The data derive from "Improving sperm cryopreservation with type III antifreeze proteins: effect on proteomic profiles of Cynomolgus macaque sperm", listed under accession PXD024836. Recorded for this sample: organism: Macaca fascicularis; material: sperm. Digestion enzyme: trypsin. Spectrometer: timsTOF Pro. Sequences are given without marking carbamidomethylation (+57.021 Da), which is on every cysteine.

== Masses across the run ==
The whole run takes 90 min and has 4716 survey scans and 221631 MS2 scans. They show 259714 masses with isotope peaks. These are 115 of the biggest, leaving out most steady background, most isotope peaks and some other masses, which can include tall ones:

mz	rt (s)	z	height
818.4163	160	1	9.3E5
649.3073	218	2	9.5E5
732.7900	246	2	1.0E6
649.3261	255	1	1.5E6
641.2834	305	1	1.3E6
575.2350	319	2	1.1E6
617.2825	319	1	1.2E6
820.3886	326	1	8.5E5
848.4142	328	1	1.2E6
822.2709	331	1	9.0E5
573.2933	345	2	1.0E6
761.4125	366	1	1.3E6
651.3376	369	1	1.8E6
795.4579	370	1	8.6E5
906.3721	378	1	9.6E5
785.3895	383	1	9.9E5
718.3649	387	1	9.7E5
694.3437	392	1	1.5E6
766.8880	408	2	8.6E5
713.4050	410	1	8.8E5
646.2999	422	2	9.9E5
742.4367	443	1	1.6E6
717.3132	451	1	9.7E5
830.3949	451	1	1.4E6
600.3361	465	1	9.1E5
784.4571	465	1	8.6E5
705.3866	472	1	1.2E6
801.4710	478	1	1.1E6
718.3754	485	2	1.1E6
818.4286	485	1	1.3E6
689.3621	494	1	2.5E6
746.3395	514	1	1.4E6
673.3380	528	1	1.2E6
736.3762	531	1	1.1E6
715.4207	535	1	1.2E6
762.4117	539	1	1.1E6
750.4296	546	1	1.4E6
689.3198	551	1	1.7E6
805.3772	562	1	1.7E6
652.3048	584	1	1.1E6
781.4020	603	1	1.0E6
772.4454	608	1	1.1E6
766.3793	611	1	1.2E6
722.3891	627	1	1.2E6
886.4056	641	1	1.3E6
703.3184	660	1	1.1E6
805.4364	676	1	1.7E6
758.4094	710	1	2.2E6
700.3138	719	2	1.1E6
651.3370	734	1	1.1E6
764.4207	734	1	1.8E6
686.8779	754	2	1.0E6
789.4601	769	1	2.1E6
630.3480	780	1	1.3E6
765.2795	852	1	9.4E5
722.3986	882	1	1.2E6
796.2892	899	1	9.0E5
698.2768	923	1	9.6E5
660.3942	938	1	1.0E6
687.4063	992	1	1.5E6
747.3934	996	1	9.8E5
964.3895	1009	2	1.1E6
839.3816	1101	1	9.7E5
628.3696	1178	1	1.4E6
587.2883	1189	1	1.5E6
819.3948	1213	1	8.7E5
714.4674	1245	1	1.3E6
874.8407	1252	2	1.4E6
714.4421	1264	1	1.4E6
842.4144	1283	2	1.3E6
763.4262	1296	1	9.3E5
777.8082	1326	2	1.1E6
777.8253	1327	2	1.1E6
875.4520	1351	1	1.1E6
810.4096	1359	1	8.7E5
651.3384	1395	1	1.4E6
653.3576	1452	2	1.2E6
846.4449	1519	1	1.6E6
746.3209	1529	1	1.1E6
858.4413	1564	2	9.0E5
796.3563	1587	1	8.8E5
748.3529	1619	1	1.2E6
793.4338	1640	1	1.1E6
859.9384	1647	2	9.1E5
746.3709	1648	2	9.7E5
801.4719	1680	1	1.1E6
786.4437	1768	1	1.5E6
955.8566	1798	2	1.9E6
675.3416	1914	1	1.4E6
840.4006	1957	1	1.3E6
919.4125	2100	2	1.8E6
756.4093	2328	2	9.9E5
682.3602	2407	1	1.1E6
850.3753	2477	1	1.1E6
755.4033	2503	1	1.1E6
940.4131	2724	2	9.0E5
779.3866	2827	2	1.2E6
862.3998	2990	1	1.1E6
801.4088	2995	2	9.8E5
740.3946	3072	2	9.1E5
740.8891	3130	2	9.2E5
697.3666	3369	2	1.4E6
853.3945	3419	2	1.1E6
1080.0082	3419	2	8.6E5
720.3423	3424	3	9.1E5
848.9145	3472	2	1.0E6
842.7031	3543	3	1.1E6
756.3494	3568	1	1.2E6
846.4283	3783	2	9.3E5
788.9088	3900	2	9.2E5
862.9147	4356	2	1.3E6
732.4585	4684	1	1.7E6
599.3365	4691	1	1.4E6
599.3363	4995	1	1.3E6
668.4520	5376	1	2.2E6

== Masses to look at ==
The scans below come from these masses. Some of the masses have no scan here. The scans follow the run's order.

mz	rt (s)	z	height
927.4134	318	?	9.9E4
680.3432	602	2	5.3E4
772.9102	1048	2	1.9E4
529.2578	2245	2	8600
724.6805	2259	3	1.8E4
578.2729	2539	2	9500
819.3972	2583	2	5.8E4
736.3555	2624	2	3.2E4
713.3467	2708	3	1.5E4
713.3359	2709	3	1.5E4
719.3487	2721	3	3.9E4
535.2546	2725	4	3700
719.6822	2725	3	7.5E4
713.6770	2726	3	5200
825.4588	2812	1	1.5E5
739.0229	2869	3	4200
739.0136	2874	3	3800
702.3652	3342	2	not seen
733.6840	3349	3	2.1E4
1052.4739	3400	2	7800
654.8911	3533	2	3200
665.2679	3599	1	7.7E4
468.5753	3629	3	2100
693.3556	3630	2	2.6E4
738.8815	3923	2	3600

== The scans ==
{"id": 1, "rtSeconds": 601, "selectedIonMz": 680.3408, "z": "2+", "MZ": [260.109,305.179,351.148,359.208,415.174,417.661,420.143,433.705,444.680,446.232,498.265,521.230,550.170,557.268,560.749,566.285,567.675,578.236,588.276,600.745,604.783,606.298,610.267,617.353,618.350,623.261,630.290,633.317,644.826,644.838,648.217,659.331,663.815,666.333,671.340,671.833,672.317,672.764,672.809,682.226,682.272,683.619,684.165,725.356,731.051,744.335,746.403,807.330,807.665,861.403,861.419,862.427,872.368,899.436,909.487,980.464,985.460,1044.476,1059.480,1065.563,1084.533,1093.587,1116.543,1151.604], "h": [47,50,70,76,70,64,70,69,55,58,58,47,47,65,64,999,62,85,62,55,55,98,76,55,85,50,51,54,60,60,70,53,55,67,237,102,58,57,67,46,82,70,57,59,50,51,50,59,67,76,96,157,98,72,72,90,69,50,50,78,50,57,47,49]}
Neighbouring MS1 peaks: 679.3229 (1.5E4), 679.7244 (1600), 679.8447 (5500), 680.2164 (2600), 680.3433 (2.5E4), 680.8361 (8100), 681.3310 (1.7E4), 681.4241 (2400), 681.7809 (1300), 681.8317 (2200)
Peak assignments: y9++ 566.285; y5+ 617.353; precursor-H2O++ 671.340; precursor-NH3++ 671.833; y7+ 861.419; b7+ 872.368; b8+ 985.460; b9+ 1084.533
Match: IDNREDELVTR
How sure: 0.70

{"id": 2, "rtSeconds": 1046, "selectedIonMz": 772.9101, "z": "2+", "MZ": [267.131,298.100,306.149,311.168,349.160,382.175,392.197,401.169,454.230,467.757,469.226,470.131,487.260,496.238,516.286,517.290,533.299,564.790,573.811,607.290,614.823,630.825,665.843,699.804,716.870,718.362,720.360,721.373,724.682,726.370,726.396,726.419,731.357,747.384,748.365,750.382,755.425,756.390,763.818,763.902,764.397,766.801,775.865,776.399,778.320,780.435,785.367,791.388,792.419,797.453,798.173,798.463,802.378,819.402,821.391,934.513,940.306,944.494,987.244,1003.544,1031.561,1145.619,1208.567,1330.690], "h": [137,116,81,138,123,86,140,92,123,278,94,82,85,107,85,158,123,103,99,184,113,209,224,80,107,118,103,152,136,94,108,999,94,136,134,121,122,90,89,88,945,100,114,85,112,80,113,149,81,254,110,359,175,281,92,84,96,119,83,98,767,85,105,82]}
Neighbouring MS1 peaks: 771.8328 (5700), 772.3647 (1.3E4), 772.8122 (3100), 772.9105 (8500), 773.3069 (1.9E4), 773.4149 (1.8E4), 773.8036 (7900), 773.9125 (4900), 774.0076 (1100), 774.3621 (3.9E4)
Peak assignments: int NPH 349.160; y8++ 467.757; y9++ 516.286; y10-NH3++ 564.790; y12++ 665.843; y6+ 726.419; b7+ 748.365; precursor-H2O++ 763.902; precursor-NH3++ 764.397; y7-NH3+ 780.435; y7+ 797.453; b8-NH3+ 802.378; b8+ 819.402; y8+ 934.513; y9+ 1031.561; y10+ 1145.619; y12+ 1330.690
Match: LTANNPHAPQNIVR
How sure: 0.90

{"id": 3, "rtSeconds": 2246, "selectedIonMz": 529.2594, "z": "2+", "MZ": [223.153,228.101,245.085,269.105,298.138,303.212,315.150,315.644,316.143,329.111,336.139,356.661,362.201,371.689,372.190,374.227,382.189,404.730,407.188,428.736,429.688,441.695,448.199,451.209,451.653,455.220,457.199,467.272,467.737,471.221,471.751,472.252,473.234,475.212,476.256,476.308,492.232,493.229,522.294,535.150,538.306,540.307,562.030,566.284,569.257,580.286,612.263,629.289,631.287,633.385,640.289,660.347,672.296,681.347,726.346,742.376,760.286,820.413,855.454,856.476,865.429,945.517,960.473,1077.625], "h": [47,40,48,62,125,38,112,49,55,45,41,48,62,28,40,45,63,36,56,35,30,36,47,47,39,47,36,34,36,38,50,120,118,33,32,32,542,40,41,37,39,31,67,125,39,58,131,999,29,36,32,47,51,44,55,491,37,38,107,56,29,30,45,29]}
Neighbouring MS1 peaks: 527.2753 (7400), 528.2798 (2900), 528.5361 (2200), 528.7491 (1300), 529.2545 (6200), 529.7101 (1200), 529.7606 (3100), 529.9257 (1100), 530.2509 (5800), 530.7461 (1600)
Peak assignments: int HM 269.105; b3-H2O+ 298.138; y4++ 315.150; b3+ 316.143; y5++ 371.689; int LHM 382.189; y7++ 471.751; y3-NH3+ 475.212; y3+ 492.232; b5+ 566.284; y4-NH3+ 612.263; y4+ 629.289; y5+ 742.376; y6+ 855.454
Match: DSLLHMWR
How sure: 0.99

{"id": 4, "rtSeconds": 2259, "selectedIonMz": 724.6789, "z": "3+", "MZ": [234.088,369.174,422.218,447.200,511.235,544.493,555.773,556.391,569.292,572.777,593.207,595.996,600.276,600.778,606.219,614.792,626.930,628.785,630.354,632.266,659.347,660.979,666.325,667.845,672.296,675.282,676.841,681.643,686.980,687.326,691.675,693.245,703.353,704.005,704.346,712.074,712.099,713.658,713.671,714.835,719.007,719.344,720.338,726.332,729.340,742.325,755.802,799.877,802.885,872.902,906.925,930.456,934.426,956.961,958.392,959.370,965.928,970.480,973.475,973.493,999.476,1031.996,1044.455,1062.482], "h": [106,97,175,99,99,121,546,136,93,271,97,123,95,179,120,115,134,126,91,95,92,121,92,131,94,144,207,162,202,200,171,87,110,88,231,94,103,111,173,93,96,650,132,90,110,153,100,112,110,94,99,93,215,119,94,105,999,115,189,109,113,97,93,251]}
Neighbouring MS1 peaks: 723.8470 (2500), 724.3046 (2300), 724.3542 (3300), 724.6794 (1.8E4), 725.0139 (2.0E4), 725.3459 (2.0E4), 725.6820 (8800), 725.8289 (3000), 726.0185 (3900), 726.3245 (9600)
Peak assignments: y4+ 422.218; y10++ 555.773; y5+ 569.292; b10++ 600.276; b11++ 628.785; y12-NH3++ 667.845; b12++ 672.296; y18+++ 686.980; precursor-NH3+++ 719.007; b13-NH3++ 720.338; y15++ 872.902; b8+ 934.426; y17++ 965.928; y9+ 973.493; b9-H2O+ 1044.455; b9+ 1062.482
Match: LKGEMM(ox)DLQHGSLFFSTSK
How sure: 0.55
Close rivals: LKGEM(ox)MDLQHGSLFFSTSK (0.45)
Positional isomers that this scan does not fully resolve.

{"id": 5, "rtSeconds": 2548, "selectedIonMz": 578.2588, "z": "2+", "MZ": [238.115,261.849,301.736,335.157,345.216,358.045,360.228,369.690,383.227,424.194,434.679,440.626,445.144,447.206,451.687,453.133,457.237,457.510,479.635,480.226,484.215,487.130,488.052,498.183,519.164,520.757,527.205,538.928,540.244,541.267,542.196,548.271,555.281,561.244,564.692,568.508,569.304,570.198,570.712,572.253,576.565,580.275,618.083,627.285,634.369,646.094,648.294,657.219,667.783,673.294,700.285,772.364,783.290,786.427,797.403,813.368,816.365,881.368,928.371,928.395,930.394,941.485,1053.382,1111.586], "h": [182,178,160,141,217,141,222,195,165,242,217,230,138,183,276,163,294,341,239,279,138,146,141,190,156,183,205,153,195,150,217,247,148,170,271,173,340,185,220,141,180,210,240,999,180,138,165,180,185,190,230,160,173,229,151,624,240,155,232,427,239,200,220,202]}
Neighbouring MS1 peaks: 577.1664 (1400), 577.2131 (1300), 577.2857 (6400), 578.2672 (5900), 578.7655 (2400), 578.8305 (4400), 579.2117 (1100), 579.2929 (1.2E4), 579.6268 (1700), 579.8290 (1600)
Peak assignments: y4+ 480.226; y5+ 627.285; y6+ 813.368; y7+ 928.395
Match: LNDWFSSMR
How sure: 0.99

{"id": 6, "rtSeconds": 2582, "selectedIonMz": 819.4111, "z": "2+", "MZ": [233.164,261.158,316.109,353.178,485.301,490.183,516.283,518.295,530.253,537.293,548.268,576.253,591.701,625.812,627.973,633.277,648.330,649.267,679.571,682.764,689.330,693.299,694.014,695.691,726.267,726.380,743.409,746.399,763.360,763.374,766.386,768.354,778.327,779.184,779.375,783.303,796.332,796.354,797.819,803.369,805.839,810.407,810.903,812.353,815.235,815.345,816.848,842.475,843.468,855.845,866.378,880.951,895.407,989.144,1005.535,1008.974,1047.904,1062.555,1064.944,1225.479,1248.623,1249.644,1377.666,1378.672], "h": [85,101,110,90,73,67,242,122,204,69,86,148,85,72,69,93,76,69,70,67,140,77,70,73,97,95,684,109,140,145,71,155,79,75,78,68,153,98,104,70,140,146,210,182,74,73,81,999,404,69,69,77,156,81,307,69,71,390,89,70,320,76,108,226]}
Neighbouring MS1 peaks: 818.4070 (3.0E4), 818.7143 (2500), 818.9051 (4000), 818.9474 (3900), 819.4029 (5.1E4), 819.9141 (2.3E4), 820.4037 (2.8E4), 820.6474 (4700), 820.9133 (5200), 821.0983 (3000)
Peak assignments: a2+ 233.164; b2+ 261.158; int EGE 316.109; y4+ 516.283; a5+ 548.268; b5+ 576.253; b6+ 633.277; y12++ 689.330; y6-NH3+ 726.380; y6+ 743.409; b7-H2O+ 778.327; b7+ 796.354; precursor-H2O++ 810.407; precursor-NH3++ 810.903; y7+ 842.475; b8+ 895.407; y8+ 1005.535; y9+ 1062.555; y11+ 1248.623; y12+ 1377.666
Match: IFEGEGYVNLNQVR
How sure: 0.99

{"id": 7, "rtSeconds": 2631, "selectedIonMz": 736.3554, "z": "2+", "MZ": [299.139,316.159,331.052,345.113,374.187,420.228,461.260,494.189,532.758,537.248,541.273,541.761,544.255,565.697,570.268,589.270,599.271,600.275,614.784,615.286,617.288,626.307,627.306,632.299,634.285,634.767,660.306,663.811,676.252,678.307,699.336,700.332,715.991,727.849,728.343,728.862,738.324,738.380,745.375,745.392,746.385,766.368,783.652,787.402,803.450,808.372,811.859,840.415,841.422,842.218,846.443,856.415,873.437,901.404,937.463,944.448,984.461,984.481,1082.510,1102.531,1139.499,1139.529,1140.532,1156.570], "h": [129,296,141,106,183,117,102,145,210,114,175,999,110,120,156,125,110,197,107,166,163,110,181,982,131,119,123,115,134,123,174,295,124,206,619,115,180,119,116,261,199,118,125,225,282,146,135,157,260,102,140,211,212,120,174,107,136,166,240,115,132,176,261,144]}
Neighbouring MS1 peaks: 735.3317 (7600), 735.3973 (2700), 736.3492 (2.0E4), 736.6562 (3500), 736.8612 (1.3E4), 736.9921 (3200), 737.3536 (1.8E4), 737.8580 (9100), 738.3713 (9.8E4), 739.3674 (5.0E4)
Peak assignments: b3-H2O+ 316.159; y3+ 420.228; y9-NH3++ 532.758; y9++ 541.273; b6+ 599.271; y5-NH3+ 615.286; y11++ 626.307; y5+ 632.299; y12-NH3++ 699.336; precursor-NH3++ 727.849; y6-NH3+ 728.343; y6+ 745.392; b8+ 840.415; y7-NH3+ 856.415; y7+ 873.437; b9+ 937.463; y8+ 984.481
Match: GYLGPE(-h2o)QLPDCLK
How sure: 0.65

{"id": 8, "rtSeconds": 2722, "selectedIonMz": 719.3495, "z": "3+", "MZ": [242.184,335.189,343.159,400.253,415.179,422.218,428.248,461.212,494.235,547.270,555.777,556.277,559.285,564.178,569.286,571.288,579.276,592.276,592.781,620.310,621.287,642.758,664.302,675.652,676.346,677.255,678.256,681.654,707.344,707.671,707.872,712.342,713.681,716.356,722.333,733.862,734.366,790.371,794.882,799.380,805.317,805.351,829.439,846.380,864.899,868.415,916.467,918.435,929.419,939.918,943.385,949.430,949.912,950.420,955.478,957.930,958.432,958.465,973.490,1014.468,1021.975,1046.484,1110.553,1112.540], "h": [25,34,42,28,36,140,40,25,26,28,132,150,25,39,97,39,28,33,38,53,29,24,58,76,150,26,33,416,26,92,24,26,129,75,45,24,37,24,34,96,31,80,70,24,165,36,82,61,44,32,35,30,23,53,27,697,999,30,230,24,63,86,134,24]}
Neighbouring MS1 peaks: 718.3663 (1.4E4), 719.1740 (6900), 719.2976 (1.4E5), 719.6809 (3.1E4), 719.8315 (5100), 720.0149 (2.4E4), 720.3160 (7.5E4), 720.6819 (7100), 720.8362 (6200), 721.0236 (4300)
Peak assignments: b2+ 242.184; y3+ 335.189; a4+ 400.253; y4+ 422.218; b4+ 428.248; int DLQH 494.235; y10-NH3++ 547.270; y10++ 555.777; y10++ isotope 556.277; b5+ 559.285; y5+ 569.286; b10++ 592.276; b10++ isotope 592.781; b12++ 664.302; y12++ 676.346; y18+++ 681.654; precursor-NH3+++ 713.681; y6+ 716.356; y13++ 733.862; y13++ isotope 734.366; y14-H2O++ 790.371; y14++ 799.380; b7+ 805.351; y7+ 829.439; y15++ 864.899; y8+ 916.467; b8+ 918.435; y16++ 929.419; y9-H2O+ 955.478; y17++ 957.930; y17++ isotope 958.432; y9+ 973.490; y18++ 1021.975; b9+ 1046.484; y10+ 1110.553
Match: LKGEMMDLQHGSLFFSTSK
How sure: 0.99

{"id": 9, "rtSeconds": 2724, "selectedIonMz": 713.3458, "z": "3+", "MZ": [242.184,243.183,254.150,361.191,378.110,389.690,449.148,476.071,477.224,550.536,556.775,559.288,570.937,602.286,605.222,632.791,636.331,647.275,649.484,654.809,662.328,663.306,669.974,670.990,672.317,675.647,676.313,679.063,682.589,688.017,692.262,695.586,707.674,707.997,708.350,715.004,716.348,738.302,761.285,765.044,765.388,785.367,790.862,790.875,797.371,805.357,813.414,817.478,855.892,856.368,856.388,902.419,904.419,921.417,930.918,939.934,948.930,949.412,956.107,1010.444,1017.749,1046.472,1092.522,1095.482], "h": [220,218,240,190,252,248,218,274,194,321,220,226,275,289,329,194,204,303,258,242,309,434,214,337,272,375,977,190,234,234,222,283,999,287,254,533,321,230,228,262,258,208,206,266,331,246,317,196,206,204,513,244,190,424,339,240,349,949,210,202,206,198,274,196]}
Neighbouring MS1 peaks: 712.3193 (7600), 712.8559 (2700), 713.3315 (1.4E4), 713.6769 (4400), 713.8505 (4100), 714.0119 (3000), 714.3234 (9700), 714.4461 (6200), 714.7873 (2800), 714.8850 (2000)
Peak assignments: b2+ 242.184; int MMD 378.110; int GEMM 449.148; b5+ 559.288; y11-NH3++ 602.286; b6-H2O+ 672.317; y18+++ 675.647; precursor-NH3+++ 707.674; y6+ 716.348; b14++ 785.367; b7+ 805.357; y15++ 855.892; b16++ 902.419; y17-H2O++ 939.934; y17++ 948.930; b9+ 1046.472; y10+ 1092.522
Match: LKGEMMDLQHGS(-h2o)LFFSTSK
How sure: 0.35

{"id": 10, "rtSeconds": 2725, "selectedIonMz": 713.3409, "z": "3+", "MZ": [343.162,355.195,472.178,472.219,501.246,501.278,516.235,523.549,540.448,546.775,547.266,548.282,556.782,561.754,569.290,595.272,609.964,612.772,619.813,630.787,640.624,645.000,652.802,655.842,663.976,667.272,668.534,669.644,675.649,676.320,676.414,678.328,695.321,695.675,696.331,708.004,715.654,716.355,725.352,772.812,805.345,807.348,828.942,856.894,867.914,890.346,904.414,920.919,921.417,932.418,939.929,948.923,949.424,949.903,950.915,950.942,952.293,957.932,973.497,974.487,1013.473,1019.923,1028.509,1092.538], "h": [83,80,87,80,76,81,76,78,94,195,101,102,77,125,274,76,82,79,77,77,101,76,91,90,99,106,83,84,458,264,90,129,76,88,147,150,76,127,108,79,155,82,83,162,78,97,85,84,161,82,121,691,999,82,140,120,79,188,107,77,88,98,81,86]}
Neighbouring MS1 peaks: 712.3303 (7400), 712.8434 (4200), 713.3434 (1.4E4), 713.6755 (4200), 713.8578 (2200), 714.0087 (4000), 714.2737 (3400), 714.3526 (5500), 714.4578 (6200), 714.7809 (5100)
Peak assignments: none made
Match: unassigned

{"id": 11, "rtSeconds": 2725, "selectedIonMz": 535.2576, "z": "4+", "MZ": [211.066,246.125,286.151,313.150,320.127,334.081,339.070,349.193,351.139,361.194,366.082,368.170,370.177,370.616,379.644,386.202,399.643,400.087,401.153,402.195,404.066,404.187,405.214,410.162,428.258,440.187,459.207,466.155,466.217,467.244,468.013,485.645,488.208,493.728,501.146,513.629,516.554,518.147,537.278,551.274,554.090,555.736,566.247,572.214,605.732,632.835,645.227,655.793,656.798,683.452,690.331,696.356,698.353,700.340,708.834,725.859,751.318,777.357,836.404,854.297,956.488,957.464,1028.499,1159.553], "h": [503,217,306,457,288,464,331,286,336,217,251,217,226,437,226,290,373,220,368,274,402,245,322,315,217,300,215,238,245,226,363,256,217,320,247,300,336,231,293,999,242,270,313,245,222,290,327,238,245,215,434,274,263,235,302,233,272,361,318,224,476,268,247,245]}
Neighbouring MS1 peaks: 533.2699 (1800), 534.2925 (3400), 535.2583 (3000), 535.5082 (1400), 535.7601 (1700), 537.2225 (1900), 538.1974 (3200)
Peak assignments: none made
Match: unknown

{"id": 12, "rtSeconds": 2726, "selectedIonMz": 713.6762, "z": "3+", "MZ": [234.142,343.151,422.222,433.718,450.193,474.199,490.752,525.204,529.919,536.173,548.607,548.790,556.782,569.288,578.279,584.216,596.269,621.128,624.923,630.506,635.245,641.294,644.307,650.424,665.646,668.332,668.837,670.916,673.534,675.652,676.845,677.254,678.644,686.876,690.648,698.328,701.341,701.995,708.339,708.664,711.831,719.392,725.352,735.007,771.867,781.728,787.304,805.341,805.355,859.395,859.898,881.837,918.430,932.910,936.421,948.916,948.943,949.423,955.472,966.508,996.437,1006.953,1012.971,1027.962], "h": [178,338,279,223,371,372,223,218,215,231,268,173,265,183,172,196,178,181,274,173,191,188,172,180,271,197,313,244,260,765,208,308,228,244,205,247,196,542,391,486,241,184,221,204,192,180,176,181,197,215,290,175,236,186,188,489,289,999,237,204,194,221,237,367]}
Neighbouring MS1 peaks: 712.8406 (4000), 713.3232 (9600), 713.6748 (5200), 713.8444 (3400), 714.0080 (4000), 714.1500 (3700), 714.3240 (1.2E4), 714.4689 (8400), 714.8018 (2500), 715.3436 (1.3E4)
Peak assignments: y2+ 234.142; y4+ 422.222; y5+ 569.288; y13++ 725.352; b7+ 805.355; b15++ 859.395; b15++ isotope 859.898; b8+ 918.430; y17++ 949.423; y9-H2O+ 955.472
Match: LKGEMMDLQ(-nh3)HGSLFFSTSK
How sure: 0.35

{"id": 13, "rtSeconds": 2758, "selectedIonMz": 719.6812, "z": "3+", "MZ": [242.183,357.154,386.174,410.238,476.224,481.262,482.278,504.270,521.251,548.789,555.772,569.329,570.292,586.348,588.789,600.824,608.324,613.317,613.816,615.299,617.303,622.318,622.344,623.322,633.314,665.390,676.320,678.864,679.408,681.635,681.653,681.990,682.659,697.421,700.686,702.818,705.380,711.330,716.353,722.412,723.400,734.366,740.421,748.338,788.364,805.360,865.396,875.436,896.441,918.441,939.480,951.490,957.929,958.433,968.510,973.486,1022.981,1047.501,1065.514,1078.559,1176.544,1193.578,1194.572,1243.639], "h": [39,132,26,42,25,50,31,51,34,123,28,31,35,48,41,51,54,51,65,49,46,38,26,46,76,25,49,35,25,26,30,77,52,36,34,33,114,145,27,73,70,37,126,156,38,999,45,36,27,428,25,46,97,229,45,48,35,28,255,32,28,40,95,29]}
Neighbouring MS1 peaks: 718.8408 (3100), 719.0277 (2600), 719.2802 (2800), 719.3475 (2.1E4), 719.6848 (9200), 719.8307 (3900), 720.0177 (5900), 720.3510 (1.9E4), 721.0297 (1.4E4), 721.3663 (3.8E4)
Peak assignments: b2+ 242.183; b4-H2O+ 410.238; y10++ 555.772; y18+++ 681.990; y6+ 716.353; y13++ 734.366; b7+ 805.360; y15++ 865.396; b8+ 918.441; y17++ 958.433; y9+ 973.486; b9+ 1047.501
Match: LKGEMMDLQ(deam)HGSLFFSTSK
How sure: 0.35
Close rivals: LKGEMMDLQHGSLFFSTSK picked at isotope +1 (0.20)
The extra dalton could be deamidation or an isotope peak.

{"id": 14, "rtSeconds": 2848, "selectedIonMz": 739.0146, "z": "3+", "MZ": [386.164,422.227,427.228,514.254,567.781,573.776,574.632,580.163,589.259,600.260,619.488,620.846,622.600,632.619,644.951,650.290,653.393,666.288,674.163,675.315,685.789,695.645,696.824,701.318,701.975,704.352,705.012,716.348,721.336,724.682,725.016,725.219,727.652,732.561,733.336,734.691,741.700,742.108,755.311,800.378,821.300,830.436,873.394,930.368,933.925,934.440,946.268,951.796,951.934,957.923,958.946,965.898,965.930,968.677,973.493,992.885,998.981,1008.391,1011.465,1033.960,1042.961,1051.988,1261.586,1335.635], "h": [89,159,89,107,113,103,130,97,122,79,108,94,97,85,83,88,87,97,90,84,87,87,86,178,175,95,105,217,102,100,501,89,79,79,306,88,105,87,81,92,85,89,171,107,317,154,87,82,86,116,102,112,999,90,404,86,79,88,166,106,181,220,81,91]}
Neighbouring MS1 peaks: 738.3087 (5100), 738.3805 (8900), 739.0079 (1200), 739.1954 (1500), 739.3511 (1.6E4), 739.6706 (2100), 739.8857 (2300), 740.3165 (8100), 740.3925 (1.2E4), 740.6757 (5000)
Peak assignments: y4+ 422.227; b11++ 650.290; y18+++ 701.318; y6+ 716.348; precursor-NH3+++ 733.336; y17-CH4SO++ 933.925; y17++ 965.930; y9+ 973.493; y18-NH3++ 1042.961
Match: LK(carb)GEM(ox)MDLQHGSLFFSTSK
How sure: 0.15
Close rivals: LK(carb)GEMM(ox)DLQHGSLFFSTSK (0.15); (carb)-LKGEM(ox)MDLQHGSLFFSTSK (0.05)
Positional isomers that this scan does not fully resolve.

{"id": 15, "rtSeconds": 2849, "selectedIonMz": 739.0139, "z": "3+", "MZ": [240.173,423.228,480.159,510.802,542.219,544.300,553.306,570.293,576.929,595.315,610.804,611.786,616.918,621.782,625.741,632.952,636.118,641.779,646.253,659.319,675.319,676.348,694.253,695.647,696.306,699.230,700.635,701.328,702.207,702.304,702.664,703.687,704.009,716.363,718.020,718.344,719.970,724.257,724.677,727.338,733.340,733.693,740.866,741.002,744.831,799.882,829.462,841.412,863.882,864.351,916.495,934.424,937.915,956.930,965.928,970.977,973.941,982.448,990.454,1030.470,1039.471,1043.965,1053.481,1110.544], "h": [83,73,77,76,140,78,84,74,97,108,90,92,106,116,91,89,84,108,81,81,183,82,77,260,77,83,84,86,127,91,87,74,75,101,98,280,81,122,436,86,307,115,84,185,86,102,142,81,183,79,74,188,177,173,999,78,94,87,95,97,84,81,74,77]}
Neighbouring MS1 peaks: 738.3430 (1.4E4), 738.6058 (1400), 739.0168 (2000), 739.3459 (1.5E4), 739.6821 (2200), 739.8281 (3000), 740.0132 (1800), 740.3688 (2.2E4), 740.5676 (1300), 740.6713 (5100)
Peak assignments: y11-H2O++ 610.804; b10++ 621.782; b11-NH3++ 641.779; y12++ 676.348; y18+++ 701.328; y6+ 716.363; precursor-NH3+++ 733.340; y7+ 829.462; y15-H2O++ 863.882; b7+ 864.351; y8+ 916.495; y17-H2O++ 956.930; y17++ 965.928; b17-H2O++ 982.448; y10+ 1110.544
Match: LK(carb)GEM(ox)MDLQHGSLFFSTSK
How sure: 0.15
Close rivals: (carb)-LKGEM(ox)MDLQHGSLFFSTSK (0.15); (carb)-LKGEMM(ox)DLQHGSLFFSTSK (0.10)
Positional isomers that this scan does not fully resolve.

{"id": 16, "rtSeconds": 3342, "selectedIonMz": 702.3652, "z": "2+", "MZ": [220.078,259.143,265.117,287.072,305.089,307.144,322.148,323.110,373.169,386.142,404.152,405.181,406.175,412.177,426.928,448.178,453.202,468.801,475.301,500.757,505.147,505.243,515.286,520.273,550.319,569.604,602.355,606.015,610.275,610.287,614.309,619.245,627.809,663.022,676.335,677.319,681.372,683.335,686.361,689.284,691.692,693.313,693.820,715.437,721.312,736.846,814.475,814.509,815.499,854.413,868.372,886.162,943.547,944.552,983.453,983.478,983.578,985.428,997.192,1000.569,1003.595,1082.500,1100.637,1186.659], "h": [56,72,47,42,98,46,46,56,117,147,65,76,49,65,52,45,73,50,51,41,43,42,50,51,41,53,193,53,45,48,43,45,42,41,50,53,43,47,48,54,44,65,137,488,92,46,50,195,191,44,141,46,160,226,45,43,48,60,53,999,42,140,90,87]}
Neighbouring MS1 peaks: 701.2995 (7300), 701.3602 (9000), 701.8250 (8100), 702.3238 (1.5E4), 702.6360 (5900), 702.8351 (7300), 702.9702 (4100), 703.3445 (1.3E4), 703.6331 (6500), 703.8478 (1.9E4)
Peak assignments: b3+ 305.089; int SVGE 373.169; b4-H2O+ 386.142; b4+ 404.152; y10++ 550.319; y5+ 602.355; b7+ 689.284; y6+ 715.437; y7+ 814.509; y8+ 943.547; y9+ 1000.569; y11+ 1186.659
Match: GCSVGEVLQSVLR
How sure: 0.99

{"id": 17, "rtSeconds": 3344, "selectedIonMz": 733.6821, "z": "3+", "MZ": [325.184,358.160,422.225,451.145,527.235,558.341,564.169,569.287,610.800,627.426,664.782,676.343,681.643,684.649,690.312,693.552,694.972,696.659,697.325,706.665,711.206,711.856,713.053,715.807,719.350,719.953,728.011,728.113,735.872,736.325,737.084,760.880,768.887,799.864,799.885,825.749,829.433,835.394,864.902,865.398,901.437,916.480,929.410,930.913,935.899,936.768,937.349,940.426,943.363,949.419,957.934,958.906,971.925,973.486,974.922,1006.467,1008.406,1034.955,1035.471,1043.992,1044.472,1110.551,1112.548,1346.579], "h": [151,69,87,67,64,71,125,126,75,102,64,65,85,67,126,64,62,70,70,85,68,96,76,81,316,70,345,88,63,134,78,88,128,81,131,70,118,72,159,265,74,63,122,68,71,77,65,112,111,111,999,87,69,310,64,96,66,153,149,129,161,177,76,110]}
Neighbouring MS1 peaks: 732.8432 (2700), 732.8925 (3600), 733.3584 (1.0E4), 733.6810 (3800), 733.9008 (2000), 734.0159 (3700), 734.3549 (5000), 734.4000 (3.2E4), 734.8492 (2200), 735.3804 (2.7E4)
Relative to scan 8, this peptide measures about 43.00 Da heavier. Recurring here: that scan's y7+, y8+, y9+, y10+, y12++, y15++, y16++ and y17++.
Peak assignments: b3-NH3+ 325.184; b6-H2O++ 358.160; y4+ 422.225; y5+ 569.287; y11-H2O++ 610.800; y12++ 676.343; precursor-NH3+++ 728.011; y7+ 829.433; y15++ 864.902; y15++ isotope 865.398; y8+ 916.480; y16++ 929.410; y17-NH3++ 949.419; y17++ 957.934; y9+ 973.486; y18-NH3++ 1034.955; y10+ 1110.551
Match: LK(carb)GEMMDLQHGSLFFSTSK
How sure: 0.80
Close rivals: (carb)-LKGEMMDLQHGSLFFSTSK (0.10)
Positional isomers that this scan does not fully resolve.

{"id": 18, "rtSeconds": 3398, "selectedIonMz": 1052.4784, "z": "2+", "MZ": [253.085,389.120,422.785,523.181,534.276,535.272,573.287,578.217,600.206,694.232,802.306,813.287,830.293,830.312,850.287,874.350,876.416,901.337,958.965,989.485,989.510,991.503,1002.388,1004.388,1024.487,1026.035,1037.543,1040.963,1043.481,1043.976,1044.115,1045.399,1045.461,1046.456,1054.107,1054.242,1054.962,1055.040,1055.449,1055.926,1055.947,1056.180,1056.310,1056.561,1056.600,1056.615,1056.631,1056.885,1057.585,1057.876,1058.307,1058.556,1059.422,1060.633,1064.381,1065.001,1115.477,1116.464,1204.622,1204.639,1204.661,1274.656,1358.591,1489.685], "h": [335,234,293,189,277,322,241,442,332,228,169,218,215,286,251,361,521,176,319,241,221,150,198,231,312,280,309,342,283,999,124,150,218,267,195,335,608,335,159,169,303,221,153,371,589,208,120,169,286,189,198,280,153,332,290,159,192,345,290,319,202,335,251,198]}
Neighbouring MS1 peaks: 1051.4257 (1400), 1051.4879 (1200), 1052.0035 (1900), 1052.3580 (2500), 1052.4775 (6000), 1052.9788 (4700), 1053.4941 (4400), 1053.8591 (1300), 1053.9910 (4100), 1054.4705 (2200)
Peak assignments: none made
Match: no confident match

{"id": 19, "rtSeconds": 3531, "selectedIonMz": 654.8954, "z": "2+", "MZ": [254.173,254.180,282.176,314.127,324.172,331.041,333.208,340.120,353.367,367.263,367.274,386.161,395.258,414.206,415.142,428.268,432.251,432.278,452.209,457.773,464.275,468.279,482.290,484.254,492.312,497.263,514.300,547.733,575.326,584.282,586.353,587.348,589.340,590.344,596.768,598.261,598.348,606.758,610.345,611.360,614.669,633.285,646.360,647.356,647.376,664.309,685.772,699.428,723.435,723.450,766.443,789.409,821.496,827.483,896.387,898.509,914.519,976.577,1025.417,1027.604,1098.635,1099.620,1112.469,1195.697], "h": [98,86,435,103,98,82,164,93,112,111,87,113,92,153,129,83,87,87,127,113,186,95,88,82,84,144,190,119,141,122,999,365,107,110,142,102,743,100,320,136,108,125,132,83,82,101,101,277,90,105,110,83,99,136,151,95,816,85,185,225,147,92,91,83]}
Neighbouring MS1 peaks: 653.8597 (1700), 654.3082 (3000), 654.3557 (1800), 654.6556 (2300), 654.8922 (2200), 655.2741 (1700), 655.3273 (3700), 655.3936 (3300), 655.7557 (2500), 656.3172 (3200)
Peak assignments: a3+ 254.180; b3+ 282.176; y3+ 333.208; a4+ 367.263; b4+ 395.258; y4+ 432.278; y9++ 457.773; b5-H2O+ 464.275; b5+ 482.290; int PAISQ 497.263; y10++ 514.300; y6+ 586.353; y12-H2O++ 589.340; y12++ 598.348; b6+ 610.345; y7+ 699.428; b7+ 723.435; y8+ 827.483; y9+ 914.519; b10+ 976.577; y10+ 1027.604; y11+ 1098.635; y12+ 1195.697
Match: LPAISQIPGVSVK
How sure: 0.99

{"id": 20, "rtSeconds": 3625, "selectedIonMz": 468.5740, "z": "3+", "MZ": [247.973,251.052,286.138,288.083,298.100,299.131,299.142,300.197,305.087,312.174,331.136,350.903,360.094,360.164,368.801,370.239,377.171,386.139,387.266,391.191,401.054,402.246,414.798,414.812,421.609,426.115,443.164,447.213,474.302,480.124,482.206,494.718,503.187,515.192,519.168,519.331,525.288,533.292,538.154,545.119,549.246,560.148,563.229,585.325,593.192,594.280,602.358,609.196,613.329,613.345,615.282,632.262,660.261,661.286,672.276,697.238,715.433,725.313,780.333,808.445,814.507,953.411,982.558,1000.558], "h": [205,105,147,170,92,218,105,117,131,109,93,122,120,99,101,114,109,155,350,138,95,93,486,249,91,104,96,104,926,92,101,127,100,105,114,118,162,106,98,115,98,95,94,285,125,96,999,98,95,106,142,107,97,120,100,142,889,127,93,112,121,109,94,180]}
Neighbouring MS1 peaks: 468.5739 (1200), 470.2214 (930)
The same neutral mass as scan 16, in a different charge state, but 5 min later. Shared peaks include that scan's b3+, y5+, y6+, y7+ and y9+.
Peak assignments: int VGE 286.138; b3+ 305.087; y3-NH3+ 370.239; b4-H2O+ 386.139; y3+ 387.266; b5-H2O+ 443.164; y4+ 474.302; y5-NH3+ 585.325; y5+ 602.358; y6+ 715.433; y7+ 814.507; y9-H2O+ 982.558; y9+ 1000.558
Match: GCSVGEVLQSVLR
How sure: 0.99

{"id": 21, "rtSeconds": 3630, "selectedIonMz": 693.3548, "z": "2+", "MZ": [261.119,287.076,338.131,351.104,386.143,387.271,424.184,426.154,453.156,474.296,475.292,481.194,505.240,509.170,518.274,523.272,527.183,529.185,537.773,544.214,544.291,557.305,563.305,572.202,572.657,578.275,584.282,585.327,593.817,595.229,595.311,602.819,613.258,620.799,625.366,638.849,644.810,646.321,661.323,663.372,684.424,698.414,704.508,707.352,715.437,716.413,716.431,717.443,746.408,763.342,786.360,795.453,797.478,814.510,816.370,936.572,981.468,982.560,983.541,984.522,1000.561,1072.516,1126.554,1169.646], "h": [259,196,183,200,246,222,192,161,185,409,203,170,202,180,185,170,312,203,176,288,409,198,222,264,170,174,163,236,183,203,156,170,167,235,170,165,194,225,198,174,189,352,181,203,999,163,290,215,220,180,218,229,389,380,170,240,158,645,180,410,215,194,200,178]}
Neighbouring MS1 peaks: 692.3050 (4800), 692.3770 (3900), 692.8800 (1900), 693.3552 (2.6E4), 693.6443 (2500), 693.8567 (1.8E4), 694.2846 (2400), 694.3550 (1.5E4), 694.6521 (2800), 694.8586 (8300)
Compared with scan 20, this peptide measures about 18.01 Da lighter. Recurring here: scan 20's y3+, y4+, y6+ and y7+. Moved by the same mass: scan 20's y9+ to 982.560.
Peak assignments: b3-H2O+ 287.076; b4-H2O+ 386.143; y3+ 387.271; y4+ 474.296; a6+ 544.214; b6+ 572.202; y5-NH3+ 585.327; y6-NH3+ 698.414; y6+ 715.437; y7-NH3+ 797.478; y7+ 814.510; y9+ 982.560
Match: GCSVGE(-h2o)VLQSVLR
How sure: 0.70
Close rivals: GCS(-h2o)VGEVLQSVLR (0.20)
Positional isomers that this scan does not fully resolve.

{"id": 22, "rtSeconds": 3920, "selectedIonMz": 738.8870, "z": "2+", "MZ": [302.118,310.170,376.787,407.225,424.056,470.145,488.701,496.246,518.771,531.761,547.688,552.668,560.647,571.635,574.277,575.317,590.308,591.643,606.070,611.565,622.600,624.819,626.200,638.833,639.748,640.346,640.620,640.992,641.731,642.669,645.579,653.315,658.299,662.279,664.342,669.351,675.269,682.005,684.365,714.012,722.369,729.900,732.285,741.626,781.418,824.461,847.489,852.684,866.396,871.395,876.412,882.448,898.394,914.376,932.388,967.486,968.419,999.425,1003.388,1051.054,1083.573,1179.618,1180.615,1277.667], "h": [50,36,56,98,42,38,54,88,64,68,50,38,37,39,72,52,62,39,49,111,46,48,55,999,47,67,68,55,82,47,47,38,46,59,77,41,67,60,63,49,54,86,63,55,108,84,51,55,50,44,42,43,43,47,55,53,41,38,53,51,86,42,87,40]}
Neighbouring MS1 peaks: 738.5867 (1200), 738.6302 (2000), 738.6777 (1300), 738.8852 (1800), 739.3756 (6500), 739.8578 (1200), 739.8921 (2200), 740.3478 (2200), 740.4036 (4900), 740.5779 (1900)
Peak assignments: y2+ 310.170; y3+ 496.246; y9++ 590.308; y10++ 638.833; int PVTTWV 684.365; precursor-H2O++ 729.900; y5+ 781.418; y6+ 882.448; y9+ 1179.618
Match: SLPPVTTWVWYK
How sure: 0.95

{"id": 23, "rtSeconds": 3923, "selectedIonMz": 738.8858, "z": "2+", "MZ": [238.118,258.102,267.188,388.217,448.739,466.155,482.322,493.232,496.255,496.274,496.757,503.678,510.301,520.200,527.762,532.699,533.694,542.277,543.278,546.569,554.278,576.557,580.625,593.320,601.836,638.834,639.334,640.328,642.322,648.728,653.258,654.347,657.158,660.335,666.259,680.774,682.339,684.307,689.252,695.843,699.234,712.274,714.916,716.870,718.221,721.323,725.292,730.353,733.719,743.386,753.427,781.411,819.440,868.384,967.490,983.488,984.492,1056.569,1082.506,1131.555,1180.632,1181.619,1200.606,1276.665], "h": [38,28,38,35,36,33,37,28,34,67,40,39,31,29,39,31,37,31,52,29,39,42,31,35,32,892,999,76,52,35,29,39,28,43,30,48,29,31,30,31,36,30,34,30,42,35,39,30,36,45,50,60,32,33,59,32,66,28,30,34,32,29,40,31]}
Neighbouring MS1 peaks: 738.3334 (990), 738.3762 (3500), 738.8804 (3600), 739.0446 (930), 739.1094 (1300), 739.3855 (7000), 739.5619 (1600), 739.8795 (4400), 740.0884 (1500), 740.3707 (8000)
Peak assignments: none made
Match: unknown

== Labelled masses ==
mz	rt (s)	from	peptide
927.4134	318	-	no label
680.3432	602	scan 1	IDNREDELVTR (uncertain)
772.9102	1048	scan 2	LTANNPHAPQNIVR
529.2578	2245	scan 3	DSLLHMWR
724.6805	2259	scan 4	LKGEMM(ox)DLQHGSLFFSTSK (site uncertain)
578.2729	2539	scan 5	LNDWFSSMR
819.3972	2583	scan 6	IFEGEGYVNLNQVR
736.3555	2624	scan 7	GYLGPE(-h2o)QLPDCLK (uncertain)
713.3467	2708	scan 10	no label
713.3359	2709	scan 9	LKGEMMDLQHGS(-h2o)LFFSTSK (only a guess)
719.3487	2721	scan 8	LKGEMMDLQHGSLFFSTSK
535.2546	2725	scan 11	no label
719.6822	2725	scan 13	LKGEMMDLQ(deam)HGSLFFSTSK (only a guess)
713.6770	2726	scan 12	LKGEMMDLQ(-nh3)HGSLFFSTSK (only a guess)
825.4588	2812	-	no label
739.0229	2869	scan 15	LK(carb)GEM(ox)MDLQHGSLFFSTSK (only a guess)
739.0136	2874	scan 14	LK(carb)GEM(ox)MDLQHGSLFFSTSK (only a guess)
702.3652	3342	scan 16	GCSVGEVLQSVLR
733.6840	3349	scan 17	LK(carb)GEMMDLQHGSLFFSTSK (site uncertain)
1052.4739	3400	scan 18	no label
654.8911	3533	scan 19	LPAISQIPGVSVK
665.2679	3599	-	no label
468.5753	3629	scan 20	GCSVGEVLQSVLR
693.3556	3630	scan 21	GCSVGE(-h2o)VLQSVLR (site uncertain)
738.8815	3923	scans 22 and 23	SLPPVTTWVWYK